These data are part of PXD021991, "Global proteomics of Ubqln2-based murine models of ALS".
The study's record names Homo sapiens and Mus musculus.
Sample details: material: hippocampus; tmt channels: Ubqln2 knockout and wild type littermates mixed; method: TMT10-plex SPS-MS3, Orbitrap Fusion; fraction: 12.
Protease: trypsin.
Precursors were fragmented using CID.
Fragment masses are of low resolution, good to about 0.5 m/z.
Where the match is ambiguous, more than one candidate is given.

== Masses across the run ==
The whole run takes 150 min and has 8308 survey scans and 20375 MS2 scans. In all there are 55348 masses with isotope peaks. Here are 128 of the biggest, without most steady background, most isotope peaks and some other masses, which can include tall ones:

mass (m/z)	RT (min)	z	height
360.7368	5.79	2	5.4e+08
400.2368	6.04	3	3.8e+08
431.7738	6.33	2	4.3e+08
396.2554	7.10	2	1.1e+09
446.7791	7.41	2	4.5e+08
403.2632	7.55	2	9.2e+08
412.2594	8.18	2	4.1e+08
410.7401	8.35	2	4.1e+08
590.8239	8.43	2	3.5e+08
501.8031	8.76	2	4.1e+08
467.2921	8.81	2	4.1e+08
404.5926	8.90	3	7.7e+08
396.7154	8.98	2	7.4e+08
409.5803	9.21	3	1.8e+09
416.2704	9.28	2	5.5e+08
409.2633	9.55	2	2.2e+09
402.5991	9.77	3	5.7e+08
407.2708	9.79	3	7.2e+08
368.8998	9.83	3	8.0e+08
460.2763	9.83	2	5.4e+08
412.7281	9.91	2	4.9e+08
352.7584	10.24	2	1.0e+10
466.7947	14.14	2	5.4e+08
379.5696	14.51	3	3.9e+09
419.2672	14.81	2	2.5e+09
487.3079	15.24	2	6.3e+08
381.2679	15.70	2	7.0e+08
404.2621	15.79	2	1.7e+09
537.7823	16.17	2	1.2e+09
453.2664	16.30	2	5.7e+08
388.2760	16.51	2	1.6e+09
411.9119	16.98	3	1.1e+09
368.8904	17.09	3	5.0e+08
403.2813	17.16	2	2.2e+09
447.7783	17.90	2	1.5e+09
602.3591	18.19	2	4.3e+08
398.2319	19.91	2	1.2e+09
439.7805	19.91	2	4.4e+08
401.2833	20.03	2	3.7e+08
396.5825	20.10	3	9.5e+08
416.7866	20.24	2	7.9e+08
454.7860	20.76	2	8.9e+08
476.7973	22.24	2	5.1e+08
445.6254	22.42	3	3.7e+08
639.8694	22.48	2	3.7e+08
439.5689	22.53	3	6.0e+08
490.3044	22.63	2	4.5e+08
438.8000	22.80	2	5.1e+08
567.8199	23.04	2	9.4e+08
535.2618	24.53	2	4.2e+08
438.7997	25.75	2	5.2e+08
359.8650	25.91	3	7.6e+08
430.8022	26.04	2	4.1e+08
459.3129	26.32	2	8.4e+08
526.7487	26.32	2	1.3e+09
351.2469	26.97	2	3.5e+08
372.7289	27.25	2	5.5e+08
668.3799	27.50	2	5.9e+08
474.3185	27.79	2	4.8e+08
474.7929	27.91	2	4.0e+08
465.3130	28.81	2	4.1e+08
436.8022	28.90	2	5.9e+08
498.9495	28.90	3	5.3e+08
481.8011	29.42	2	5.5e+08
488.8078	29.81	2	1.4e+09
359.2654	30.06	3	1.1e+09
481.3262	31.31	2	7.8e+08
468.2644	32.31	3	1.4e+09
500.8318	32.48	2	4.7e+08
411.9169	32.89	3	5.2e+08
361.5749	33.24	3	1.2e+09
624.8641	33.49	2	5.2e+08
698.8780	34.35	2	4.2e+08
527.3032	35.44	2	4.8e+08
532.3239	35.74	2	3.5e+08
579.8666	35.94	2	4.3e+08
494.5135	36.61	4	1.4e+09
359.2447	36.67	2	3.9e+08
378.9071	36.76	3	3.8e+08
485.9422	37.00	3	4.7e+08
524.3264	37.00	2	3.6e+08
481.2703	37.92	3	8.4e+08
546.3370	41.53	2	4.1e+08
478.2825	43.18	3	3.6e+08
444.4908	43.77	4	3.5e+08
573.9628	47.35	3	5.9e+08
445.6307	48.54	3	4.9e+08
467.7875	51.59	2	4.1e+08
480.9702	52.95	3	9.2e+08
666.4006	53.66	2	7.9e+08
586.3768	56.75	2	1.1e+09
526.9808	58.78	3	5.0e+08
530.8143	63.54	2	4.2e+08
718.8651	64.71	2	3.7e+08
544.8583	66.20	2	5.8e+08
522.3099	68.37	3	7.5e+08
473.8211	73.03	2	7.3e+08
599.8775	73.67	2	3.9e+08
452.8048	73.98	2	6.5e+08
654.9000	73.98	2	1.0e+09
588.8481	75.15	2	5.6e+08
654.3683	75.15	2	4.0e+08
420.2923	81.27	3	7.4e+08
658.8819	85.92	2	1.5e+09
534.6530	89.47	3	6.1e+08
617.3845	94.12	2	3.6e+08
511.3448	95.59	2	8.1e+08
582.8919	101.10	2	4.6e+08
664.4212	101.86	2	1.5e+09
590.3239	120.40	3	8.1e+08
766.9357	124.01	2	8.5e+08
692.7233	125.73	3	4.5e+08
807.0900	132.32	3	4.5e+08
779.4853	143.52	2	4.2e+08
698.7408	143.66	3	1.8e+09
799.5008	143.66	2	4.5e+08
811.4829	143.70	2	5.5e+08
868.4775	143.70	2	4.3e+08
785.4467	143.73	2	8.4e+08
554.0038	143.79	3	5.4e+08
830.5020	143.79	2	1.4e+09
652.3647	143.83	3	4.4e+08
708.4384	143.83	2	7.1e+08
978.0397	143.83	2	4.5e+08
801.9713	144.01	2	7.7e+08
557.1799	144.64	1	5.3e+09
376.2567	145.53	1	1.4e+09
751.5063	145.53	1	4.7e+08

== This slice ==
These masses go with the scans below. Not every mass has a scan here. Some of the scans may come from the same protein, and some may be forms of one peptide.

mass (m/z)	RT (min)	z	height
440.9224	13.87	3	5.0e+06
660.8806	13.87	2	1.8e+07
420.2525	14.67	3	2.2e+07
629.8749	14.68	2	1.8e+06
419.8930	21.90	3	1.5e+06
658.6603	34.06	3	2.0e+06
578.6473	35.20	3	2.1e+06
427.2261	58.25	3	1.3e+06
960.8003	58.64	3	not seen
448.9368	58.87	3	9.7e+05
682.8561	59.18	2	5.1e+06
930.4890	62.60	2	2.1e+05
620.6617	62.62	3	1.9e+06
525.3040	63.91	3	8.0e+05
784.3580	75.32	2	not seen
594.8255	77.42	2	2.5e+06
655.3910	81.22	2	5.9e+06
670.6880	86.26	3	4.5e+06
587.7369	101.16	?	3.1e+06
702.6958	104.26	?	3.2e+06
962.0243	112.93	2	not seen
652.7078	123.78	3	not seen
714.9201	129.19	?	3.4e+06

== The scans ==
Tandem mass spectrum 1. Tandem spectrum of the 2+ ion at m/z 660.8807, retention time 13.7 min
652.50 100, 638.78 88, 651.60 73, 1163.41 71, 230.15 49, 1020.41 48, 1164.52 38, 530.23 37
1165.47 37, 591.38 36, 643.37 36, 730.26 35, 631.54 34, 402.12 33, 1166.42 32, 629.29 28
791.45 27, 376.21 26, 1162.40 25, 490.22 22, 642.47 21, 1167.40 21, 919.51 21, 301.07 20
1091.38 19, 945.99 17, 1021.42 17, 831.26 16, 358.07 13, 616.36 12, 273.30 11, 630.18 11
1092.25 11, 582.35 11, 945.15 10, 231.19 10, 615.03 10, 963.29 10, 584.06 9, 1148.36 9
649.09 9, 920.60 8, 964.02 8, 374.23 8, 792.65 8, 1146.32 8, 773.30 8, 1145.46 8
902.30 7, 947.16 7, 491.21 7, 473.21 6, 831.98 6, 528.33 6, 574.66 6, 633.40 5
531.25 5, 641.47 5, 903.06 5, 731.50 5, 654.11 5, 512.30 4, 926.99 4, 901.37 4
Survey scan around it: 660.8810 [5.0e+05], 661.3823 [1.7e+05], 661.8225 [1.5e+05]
Ions assigned:
- y1, 376.21
- y2, 490.22
- y3, 591.38
- y5, 791.45
- y6, 919.51
- y7, 1020.41
- b1, 301.07
- b2, 402.12
- b3, 530.23
- b5, 730.26
- b6, 831.26
- y1-H2O, 358.07
- y2-NH3, 473.21
- y5-H2O, 773.30
- y6-H2O, 901.37
- y6-NH3, 902.30
- b3-H2O, 512.30
- a1, 273.30
- a2, 374.23
- precursor-H2O++, 651.60
- y2 isotope, 491.21
- b3 isotope, 531.25
- y5 isotope, 792.65
- y6 isotope, 920.60
- y7 isotope, 1021.42
Suggested sequence: [TMT6plex]-ATQEATNK[TMT6plex]
Probability correct: 98%

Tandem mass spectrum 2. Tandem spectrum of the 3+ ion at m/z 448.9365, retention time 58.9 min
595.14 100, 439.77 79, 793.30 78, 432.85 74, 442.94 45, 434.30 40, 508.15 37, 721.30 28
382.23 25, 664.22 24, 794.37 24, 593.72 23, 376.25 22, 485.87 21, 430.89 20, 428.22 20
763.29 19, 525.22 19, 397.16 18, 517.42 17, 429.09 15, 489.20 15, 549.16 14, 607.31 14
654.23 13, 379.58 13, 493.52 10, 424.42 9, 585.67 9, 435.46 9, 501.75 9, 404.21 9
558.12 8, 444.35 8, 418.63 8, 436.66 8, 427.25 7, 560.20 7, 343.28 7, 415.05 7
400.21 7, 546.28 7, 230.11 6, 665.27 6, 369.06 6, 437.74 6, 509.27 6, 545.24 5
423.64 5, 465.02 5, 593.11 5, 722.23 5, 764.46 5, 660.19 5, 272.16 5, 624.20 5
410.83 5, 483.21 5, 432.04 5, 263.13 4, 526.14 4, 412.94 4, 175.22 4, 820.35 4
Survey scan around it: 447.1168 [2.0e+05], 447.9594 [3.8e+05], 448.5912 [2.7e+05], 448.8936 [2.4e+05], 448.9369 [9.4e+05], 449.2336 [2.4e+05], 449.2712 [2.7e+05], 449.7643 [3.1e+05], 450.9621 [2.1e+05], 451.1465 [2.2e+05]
Ions assigned:
- y1, 175.22
- y2, 272.16
- y3, 428.22
- y4, 525.22
- y4++, 263.13
- y5, 624.20
- y8++, 501.75
- b1, 343.28
- b2, 444.35
- b3, 607.31
- b4, 721.30
- b5, 820.35
- b5++, 410.83
- b8++, 585.67
- precursor-H2O+++, 442.94
- y4 isotope, 526.14
- b4 isotope, 722.23
Suggested sequence: [TMT6plex]-ITYNVPRPR
Probability correct: 99%

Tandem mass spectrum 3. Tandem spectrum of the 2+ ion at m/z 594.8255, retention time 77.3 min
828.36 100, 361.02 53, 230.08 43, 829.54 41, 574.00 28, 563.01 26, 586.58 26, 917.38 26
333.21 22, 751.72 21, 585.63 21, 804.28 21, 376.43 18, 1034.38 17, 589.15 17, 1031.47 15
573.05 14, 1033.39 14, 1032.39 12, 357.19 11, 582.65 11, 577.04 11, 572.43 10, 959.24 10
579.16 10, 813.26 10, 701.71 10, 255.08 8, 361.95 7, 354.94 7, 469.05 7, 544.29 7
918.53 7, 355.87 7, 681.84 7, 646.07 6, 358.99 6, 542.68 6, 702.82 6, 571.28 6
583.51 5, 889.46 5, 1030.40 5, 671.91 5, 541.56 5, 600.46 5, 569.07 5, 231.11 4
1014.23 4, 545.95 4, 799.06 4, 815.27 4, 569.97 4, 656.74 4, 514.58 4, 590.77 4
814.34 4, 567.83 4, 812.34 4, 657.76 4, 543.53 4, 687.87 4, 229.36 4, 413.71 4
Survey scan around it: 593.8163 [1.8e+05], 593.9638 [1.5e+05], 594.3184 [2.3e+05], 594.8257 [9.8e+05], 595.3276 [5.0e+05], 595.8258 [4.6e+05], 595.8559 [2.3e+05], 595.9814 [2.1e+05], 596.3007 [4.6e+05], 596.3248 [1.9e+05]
Ions assigned:
- y7, 828.36
- b1, 361.02
- b3, 589.15
- b5, 804.28
- b6, 917.38
- y2-NH3, 255.08
- y6-H2O++, 357.19
- b3-H2O, 571.28
- a1, 333.21
- precursor-H2O++, 585.63
- b1 isotope, 361.95
- y7 isotope, 829.54
- b6 isotope, 918.53
Suggested sequence: [TMT6plex]-MPMTNIPR
Probability correct: 90%

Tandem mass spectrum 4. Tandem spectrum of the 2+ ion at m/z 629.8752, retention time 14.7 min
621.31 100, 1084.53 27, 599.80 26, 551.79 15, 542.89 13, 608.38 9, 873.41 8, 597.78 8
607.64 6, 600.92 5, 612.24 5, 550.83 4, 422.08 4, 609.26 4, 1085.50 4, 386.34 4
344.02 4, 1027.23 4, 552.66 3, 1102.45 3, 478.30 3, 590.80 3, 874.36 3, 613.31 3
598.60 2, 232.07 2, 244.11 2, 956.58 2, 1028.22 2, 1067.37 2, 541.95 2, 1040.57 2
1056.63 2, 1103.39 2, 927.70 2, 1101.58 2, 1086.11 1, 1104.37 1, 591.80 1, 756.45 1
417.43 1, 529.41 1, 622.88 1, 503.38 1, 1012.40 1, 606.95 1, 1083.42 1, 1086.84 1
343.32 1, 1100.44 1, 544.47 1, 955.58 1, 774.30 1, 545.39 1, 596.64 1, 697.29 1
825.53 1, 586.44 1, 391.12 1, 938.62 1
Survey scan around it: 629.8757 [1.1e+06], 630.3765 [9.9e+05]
Ions assigned:
- y7, 873.41
- b1, 386.34
- b7, 1084.53
- b7++, 542.89
- y7 isotope, 874.36
- b7 isotope, 1085.50
Suggested sequence: [TMT6plex]-RVTQQLER
Probability correct: 99%

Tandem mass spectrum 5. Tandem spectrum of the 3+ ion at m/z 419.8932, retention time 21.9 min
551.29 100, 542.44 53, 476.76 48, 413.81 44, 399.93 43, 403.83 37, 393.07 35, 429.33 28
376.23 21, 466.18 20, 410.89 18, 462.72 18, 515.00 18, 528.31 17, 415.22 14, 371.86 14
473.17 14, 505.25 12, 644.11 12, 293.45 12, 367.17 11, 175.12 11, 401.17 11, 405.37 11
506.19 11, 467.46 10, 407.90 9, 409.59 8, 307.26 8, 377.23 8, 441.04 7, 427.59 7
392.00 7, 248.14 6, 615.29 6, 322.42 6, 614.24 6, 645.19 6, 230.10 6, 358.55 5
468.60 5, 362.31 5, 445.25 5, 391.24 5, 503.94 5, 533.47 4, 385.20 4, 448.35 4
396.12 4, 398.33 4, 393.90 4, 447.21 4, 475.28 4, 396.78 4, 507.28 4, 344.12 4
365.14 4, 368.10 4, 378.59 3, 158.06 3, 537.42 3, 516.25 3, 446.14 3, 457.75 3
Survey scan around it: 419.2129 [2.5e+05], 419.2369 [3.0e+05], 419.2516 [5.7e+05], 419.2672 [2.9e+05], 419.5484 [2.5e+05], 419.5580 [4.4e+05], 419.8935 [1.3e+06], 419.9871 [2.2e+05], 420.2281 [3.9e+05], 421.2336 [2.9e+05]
Ions assigned:
- y1, 175.12
- y4, 515.00
- y5, 614.24
- y7++, 429.33
- b5, 644.11
- b9++, 542.44
- precursor-H2O+++, 413.81
- b5 isotope, 645.19
Suggested sequence: [Acetyl]-MARGWVRPSR
Probability correct: 90%

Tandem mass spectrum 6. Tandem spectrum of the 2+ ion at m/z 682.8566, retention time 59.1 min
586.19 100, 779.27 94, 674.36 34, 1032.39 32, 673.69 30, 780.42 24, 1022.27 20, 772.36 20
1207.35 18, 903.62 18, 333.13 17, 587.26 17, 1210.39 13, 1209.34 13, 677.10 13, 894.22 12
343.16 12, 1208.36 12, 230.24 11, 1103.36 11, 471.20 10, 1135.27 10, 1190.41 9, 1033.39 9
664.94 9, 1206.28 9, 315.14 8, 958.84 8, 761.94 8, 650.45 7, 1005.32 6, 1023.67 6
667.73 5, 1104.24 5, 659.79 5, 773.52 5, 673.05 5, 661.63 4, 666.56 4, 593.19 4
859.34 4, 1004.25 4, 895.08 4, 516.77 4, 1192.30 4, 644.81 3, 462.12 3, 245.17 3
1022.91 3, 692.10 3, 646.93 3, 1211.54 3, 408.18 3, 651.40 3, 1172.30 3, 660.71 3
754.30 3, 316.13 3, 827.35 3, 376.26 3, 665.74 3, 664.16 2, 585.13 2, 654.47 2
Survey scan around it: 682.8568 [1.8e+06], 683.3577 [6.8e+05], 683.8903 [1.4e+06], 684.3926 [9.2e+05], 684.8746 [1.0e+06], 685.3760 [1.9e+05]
Ions assigned:
- y3, 333.13
- y4, 462.12
- y5, 593.19
- y7, 779.27
- y8, 894.22
- y9, 1022.27
- b1, 343.16
- b2, 471.20
- b3, 586.19
- b5, 772.36
- b7, 1032.39
- b8, 1103.36
- b9, 1190.41
- y9-H2O, 1004.25
- y9-NH3, 1005.32
- b5-H2O, 754.30
- a1, 315.14
- precursor-H2O++, 673.69
- b3 isotope, 587.26
- b5 isotope, 773.52
- y7 isotope, 780.42
- y8 isotope, 895.08
- b7 isotope, 1033.39
- b8 isotope, 1104.24
Suggested sequence: [TMT6plex]-LQDSVMEASR
Probability correct: 99%

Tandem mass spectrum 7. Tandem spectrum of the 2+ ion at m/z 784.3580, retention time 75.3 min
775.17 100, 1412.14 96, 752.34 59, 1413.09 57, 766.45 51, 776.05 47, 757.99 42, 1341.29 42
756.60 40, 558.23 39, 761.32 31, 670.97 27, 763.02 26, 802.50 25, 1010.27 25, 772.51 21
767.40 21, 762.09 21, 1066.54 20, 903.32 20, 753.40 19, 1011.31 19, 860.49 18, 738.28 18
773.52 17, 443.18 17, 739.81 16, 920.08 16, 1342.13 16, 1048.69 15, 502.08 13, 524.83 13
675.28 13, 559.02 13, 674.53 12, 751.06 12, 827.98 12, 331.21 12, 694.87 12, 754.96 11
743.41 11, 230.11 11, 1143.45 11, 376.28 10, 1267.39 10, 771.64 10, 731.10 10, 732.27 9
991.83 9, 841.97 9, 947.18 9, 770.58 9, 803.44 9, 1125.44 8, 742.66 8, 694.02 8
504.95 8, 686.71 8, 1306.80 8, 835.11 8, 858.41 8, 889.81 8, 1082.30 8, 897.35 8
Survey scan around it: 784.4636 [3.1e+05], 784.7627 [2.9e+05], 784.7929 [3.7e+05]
Ions assigned:
- y4, 502.08
- y6, 766.45
- y7, 897.35
- y8, 1010.27
- y9, 1125.44
- y11, 1267.39
- b3, 443.18
- b4, 558.23
- b6, 802.50
- b7, 903.32
- b8, 1066.54
- b10, 1341.29
- precursor-H2O++, 775.17
- y6 isotope, 767.40
- b6 isotope, 803.44
- y8 isotope, 1011.31
- b10 isotope, 1342.13
Suggested sequence: [TMT6plex]-AAADLMTYC[Carbamidomethyl]DAH
Probability correct: 99%

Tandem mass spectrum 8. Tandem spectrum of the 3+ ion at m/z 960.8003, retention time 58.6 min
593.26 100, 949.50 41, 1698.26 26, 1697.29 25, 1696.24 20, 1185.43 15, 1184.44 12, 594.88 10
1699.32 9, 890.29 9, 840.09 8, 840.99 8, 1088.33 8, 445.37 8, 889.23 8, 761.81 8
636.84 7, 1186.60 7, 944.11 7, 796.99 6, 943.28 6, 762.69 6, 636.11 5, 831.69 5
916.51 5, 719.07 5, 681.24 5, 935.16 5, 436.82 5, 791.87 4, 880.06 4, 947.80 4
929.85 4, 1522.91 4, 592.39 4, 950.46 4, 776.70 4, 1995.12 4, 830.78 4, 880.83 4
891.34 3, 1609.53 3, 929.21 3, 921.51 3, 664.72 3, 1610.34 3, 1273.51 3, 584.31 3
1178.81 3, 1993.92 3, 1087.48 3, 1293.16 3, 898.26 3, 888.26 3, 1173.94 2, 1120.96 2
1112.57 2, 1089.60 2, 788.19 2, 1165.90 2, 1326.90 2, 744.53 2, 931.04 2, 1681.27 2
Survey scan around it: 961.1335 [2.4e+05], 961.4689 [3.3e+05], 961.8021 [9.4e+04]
Ions assigned:
- y5++, 445.37
- y7, 1087.48
- y8, 1184.44
- y8++, 593.26
- y14++, 898.26
- b12++, 761.81
- b13, 1609.53
- b14-H2O++, 840.09
- b13 isotope, 1610.34
Suggested sequence: [TMT6plex]-SPSQNSQQSFDSSSPPTPQC[Carbamidomethyl]QK[TMT6plex]
Probability correct: 90%

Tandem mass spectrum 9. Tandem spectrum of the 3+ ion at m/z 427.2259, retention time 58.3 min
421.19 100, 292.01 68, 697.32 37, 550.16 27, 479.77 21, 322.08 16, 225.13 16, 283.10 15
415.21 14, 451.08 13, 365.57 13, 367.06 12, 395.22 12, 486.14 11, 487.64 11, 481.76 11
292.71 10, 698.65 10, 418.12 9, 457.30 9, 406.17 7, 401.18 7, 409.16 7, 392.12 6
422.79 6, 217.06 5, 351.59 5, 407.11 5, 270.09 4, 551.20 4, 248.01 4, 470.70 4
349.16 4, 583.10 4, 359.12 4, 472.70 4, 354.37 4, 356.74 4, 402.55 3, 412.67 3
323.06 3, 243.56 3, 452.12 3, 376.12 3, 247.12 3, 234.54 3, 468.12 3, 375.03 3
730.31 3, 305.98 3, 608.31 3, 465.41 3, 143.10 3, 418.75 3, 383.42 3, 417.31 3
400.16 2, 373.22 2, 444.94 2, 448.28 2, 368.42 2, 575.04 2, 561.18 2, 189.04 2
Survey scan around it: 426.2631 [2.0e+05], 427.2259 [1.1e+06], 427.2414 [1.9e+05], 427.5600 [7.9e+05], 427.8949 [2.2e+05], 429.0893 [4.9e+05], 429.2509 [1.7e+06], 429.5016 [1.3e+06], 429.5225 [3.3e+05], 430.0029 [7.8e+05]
Ions assigned:
- y2, 322.08
- y3, 451.08
- y4, 550.16
- y5, 697.32
- y5++, 349.16
- y7++, 457.30
- b1, 367.06
- b2, 468.12
- b3, 583.10
- b3++, 292.01
- b4, 730.31
- b4++, 365.57
- b5++, 415.21
- b6++, 479.77
- precursor-H2O+++, 421.19
- y3 isotope, 452.12
- y4 isotope, 551.20
Suggested sequence: [TMT6plex]-HTN[Deamidated]FVEFR
Probability correct: 98%

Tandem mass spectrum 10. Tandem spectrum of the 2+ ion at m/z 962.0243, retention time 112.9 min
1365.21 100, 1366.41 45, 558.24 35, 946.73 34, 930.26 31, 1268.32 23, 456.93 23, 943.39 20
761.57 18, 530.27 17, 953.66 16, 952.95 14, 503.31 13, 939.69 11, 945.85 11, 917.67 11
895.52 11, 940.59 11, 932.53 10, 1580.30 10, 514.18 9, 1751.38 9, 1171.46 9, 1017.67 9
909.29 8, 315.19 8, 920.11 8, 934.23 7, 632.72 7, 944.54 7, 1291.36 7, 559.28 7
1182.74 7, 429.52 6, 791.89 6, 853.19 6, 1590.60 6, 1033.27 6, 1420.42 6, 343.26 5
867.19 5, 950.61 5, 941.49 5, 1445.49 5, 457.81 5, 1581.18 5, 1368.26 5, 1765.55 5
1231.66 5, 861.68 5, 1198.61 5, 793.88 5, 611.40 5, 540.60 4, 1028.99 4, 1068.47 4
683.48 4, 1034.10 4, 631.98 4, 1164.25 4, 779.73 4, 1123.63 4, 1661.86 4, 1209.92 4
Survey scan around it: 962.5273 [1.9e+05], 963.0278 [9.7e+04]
Ions assigned:
- y5, 503.31
- y6, 631.98
- y11, 1171.46
- y12, 1268.32
- y13, 1365.21
- y15, 1580.30
- b1, 343.26
- b2, 456.93
- b3, 558.24
- b8, 1033.27
- b10, 1291.36
- b11, 1420.42
- b13, 1590.60
- b14, 1661.86
- y9-H2O, 943.39
- a1, 315.19
- a3, 530.27
- precursor-H2O++, 952.95
- precursor-NH3++, 953.66
- b2 isotope, 457.81
- b3 isotope, 559.28
- b8 isotope, 1034.10
- y13 isotope, 1366.41
- y15 isotope, 1581.18
Suggested sequence: [TMT6plex]-LNTPPPLAEEEGLASR
Probability correct: 99%

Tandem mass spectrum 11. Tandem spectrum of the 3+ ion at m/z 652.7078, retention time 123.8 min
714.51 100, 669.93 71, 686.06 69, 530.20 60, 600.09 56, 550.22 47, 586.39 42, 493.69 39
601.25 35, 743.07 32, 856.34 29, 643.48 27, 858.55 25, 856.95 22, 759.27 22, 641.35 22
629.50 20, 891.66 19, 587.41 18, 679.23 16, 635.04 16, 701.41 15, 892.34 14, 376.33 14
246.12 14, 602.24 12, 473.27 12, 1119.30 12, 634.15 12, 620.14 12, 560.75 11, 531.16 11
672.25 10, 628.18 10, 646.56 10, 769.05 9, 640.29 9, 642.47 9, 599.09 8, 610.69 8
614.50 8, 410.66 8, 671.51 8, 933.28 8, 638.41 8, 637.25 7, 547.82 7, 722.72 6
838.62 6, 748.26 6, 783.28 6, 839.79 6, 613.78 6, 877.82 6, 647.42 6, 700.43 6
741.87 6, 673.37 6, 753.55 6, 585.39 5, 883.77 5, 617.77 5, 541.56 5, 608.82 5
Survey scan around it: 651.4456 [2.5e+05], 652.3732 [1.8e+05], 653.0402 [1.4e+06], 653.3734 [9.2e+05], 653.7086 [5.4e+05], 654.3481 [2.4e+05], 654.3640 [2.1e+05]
Ions assigned: none
Suggested sequence: not identified

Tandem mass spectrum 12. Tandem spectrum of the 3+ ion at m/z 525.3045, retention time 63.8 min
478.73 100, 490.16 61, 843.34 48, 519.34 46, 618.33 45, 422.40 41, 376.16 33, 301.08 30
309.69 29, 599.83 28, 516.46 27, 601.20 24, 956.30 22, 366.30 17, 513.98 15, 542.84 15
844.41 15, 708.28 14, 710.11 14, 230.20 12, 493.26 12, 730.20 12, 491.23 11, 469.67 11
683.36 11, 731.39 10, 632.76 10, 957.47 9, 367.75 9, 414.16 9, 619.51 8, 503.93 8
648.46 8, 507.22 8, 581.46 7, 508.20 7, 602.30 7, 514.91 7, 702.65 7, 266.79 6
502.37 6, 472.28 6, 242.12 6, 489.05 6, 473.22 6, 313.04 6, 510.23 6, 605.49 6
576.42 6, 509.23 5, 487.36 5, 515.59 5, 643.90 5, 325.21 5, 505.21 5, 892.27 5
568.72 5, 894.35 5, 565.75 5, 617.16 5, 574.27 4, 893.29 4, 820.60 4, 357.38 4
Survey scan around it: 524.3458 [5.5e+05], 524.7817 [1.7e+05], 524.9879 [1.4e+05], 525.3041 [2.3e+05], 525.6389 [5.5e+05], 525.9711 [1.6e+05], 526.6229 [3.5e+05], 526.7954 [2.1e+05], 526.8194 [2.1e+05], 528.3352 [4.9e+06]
Ions assigned:
- y1, 376.16
- y2, 490.16
- y3, 618.33
- y3++, 309.69
- y4++, 366.30
- y6++, 487.36
- b3, 601.20
- b4, 730.20
- b5, 843.34
- b5++, 422.40
- b6++, 478.73
- b7++, 542.84
- b6-H2O++, 469.67
- b8++ or y8-H2O++, 599.83
- precursor-H2O+++, 519.34
- y2 isotope, 491.23
- b3 isotope, 602.30
- y3 isotope, 619.51
Suggested sequence: [TMT6plex]-QENELLQNK[TMT6plex]
Probability correct: 99%

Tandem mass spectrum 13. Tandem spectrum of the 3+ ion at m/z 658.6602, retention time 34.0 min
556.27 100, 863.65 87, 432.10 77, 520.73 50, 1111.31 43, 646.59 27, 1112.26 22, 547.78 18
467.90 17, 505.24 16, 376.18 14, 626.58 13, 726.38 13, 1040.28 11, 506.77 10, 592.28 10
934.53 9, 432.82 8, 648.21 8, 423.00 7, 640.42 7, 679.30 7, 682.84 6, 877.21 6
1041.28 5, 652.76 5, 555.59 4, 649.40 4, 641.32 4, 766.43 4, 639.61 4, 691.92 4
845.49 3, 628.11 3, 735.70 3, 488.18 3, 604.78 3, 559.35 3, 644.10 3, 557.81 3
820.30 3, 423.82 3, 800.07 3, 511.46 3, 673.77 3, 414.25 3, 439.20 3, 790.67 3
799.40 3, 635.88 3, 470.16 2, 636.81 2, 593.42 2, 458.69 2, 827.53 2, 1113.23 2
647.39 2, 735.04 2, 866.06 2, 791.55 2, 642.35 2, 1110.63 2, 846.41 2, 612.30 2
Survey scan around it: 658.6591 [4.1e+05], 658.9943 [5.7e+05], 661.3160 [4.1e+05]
Ions assigned:
- y1, 376.18
- y2, 505.24
- y3, 592.28
- y4, 679.30
- y5, 766.43
- y6, 863.65
- y6++, 432.10
- y7, 934.53
- y7++, 467.90
- b4, 559.35
- b6, 820.30
- b7, 877.21
- b8, 1040.28
- b8++, 520.73
- b9, 1111.31
- b9++, 556.27
- b13-H2O++, 726.38
- y3 isotope, 593.42
- b8 isotope, 1041.28
- b9 isotope, 1112.26
Suggested sequence: [TMT6plex]-GSANTC[Carbamidomethyl]GYAPSSSEK[TMT6plex]
Probability correct: 99%

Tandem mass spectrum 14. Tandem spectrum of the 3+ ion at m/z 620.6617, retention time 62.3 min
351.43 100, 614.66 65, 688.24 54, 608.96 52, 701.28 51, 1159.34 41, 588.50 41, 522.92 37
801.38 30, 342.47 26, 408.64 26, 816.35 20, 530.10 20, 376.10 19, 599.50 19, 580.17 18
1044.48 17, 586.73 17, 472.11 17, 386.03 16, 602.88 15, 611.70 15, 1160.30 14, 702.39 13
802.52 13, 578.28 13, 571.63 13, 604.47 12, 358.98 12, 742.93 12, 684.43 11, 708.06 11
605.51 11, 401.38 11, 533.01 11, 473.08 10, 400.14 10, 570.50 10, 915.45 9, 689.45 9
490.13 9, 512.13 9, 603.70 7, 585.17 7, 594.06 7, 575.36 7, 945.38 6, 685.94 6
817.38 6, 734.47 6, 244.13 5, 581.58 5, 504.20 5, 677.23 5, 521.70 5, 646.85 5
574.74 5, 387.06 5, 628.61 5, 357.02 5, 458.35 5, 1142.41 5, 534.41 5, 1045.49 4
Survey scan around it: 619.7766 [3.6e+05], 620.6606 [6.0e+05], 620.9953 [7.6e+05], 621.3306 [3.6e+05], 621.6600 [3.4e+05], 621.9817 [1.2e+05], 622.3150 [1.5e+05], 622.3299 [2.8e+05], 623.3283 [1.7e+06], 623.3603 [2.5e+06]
Ions assigned:
- y1, 376.10
- y2, 490.13
- y4, 701.28
- y4++, 351.43
- y5, 816.35
- y5++, 408.64
- y6, 945.38
- y7++, 530.10
- y8++, 586.73
- b2, 504.20
- b4, 688.24
- b5, 801.38
- b6, 915.45
- b6++, 458.35
- b7, 1044.48
- b7++, 522.92
- b8, 1159.34
- b8++, 580.17
- b9++, 628.61
- b10++, 685.94
- b11++, 742.93
- y2-H2O, 472.11
- b8-NH3, 1142.41
- precursor-H2O+++, 614.66
- y4 isotope, 702.39
- b5 isotope, 802.52
- y5 isotope, 817.38
- b7 isotope, 1045.49
- b8 isotope, 1160.30
Suggested sequence: [TMT6plex]-C[Carbamidomethyl]NAIINEDPNNK[TMT6plex]
Probability correct: 99%

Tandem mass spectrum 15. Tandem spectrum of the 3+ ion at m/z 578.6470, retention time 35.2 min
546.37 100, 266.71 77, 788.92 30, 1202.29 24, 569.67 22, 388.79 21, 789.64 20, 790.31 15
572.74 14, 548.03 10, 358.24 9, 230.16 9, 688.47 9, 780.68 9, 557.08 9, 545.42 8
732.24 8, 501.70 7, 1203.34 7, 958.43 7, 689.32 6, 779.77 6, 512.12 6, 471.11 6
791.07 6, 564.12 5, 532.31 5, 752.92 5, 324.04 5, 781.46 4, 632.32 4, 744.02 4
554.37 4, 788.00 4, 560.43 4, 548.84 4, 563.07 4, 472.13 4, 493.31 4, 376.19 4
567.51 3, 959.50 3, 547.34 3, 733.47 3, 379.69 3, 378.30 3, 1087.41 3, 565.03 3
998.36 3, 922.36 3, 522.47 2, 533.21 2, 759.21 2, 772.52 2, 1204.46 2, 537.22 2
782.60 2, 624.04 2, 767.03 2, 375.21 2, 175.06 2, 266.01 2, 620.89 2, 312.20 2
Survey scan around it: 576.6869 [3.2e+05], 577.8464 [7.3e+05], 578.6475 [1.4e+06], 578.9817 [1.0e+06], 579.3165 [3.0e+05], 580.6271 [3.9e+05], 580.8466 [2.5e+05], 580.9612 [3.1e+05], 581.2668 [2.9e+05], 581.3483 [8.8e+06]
Ions assigned:
- y1, 175.06
- y2, 532.31
- y2++, 266.71
- y4++, 388.79
- y6++, 501.70
- y8++, 632.32
- y9++, 688.47
- b1, 358.24
- b4, 732.24
- b6, 958.43
- b7, 1087.41
- b8, 1202.29
- b9++, 780.68
- y2 isotope, 533.21
- b6 isotope, 959.50
- b8 isotope, 1203.34
Suggested sequence: [TMT6plex]-QLTC[Carbamidomethyl]PEEDK[TMT6plex]R
Probability correct: 99%

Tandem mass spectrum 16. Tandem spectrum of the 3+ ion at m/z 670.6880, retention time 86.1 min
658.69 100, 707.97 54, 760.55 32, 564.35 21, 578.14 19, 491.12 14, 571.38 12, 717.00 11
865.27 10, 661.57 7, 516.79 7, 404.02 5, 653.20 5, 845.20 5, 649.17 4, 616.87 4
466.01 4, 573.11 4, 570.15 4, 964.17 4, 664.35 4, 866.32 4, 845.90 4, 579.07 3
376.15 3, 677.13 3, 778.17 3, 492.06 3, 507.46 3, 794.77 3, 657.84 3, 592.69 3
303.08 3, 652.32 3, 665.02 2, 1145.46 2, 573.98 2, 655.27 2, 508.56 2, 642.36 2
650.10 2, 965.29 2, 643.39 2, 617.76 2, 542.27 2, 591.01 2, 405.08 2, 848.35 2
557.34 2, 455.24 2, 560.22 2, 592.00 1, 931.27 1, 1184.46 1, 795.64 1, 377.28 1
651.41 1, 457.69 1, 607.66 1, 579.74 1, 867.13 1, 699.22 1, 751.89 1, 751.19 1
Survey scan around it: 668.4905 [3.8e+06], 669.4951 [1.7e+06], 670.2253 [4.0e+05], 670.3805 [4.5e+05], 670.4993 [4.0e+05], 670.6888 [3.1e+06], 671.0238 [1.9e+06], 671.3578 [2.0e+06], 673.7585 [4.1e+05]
Ions assigned:
- y2, 303.08
- y3, 404.02
- y4, 491.12
- y5, 578.14
- y6, 677.13
- y7, 778.17
- y8, 865.27
- b9++, 516.79
- b10, 1145.46
- b10++, 573.11
- b11++, 616.87
- b13++, 717.00
- b14++, 760.55
- b10-H2O++, 564.35
- b12-H2O++, 658.69
- b13-H2O++, 707.97
- b15-H2O++, 794.77
- y3 isotope, 405.08
- y4 isotope, 492.06
- y5 isotope, 579.07
- y8 isotope, 866.32
Suggested sequence: [TMT6plex]-LMGSAGNATISTVSSTQR
Probability correct: 99%

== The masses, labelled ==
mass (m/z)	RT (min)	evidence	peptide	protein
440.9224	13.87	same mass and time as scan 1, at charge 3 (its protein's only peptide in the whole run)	[TMT6plex]-ATQEATNK[TMT6plex]	Pitpnc1 (rests on one peptide)
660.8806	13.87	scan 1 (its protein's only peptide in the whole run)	[TMT6plex]-ATQEATNK[TMT6plex]	Pitpnc1 (rests on one peptide)
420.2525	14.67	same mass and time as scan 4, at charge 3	[TMT6plex]-RVTQQLER	Chmp6
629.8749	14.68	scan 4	[TMT6plex]-RVTQQLER	Chmp6
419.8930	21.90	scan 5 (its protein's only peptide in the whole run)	[Acetyl]-MARGWVRPSR	Ror2 (rests on one peptide)
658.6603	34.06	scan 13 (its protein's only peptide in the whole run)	[TMT6plex]-GSANTC[Carbamidomethyl]GYAPSSSEK[TMT6plex]	Fam217b (rests on one peptide)
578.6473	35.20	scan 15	[TMT6plex]-QLTC[Carbamidomethyl]PEEDK[TMT6plex]R	Cacna1c
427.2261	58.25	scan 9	[TMT6plex]-HTN[Deamidated]FVEFR	Ap2s1
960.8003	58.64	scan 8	[TMT6plex]-SPSQNSQQSFDSSSPPTPQC[Carbamidomethyl]QK[TMT6plex]	Bcr
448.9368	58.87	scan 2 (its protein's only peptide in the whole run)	[TMT6plex]-ITYNVPRPR	Pitpnm3 (rests on one peptide)
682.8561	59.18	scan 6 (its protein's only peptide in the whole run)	[TMT6plex]-LQDSVMEASR	Rad21 (rests on one peptide)
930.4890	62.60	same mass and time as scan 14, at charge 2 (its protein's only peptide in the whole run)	[TMT6plex]-C[Carbamidomethyl]NAIINEDPNNK[TMT6plex]	Kif1a (rests on one peptide)
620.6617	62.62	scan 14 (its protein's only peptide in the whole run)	[TMT6plex]-C[Carbamidomethyl]NAIINEDPNNK[TMT6plex]	Kif1a (rests on one peptide)
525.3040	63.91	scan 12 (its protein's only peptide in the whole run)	[TMT6plex]-QENELLQNK[TMT6plex]	Maco1 (rests on one peptide)
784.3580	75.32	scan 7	[TMT6plex]-AAADLMTYC[Carbamidomethyl]DAH	Gng3
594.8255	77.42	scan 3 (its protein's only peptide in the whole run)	[TMT6plex]-MPMTNIPR	Plppr5 (rests on one peptide)
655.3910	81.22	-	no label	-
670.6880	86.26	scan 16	[TMT6plex]-LMGSAGNATISTVSSTQR	Cacna1c
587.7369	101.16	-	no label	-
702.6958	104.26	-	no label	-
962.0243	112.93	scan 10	[TMT6plex]-LNTPPPLAEEEGLASR	Ank1
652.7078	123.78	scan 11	no label	-
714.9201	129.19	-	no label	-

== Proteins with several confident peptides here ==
- Scans 15 and 16: 2 peptides of Voltage-dependent L-type calcium channel subunit alpha-1C (Cacna1c, Q01815). These scans cover residues 64-81 and 1867-1876 of its 2139 residues.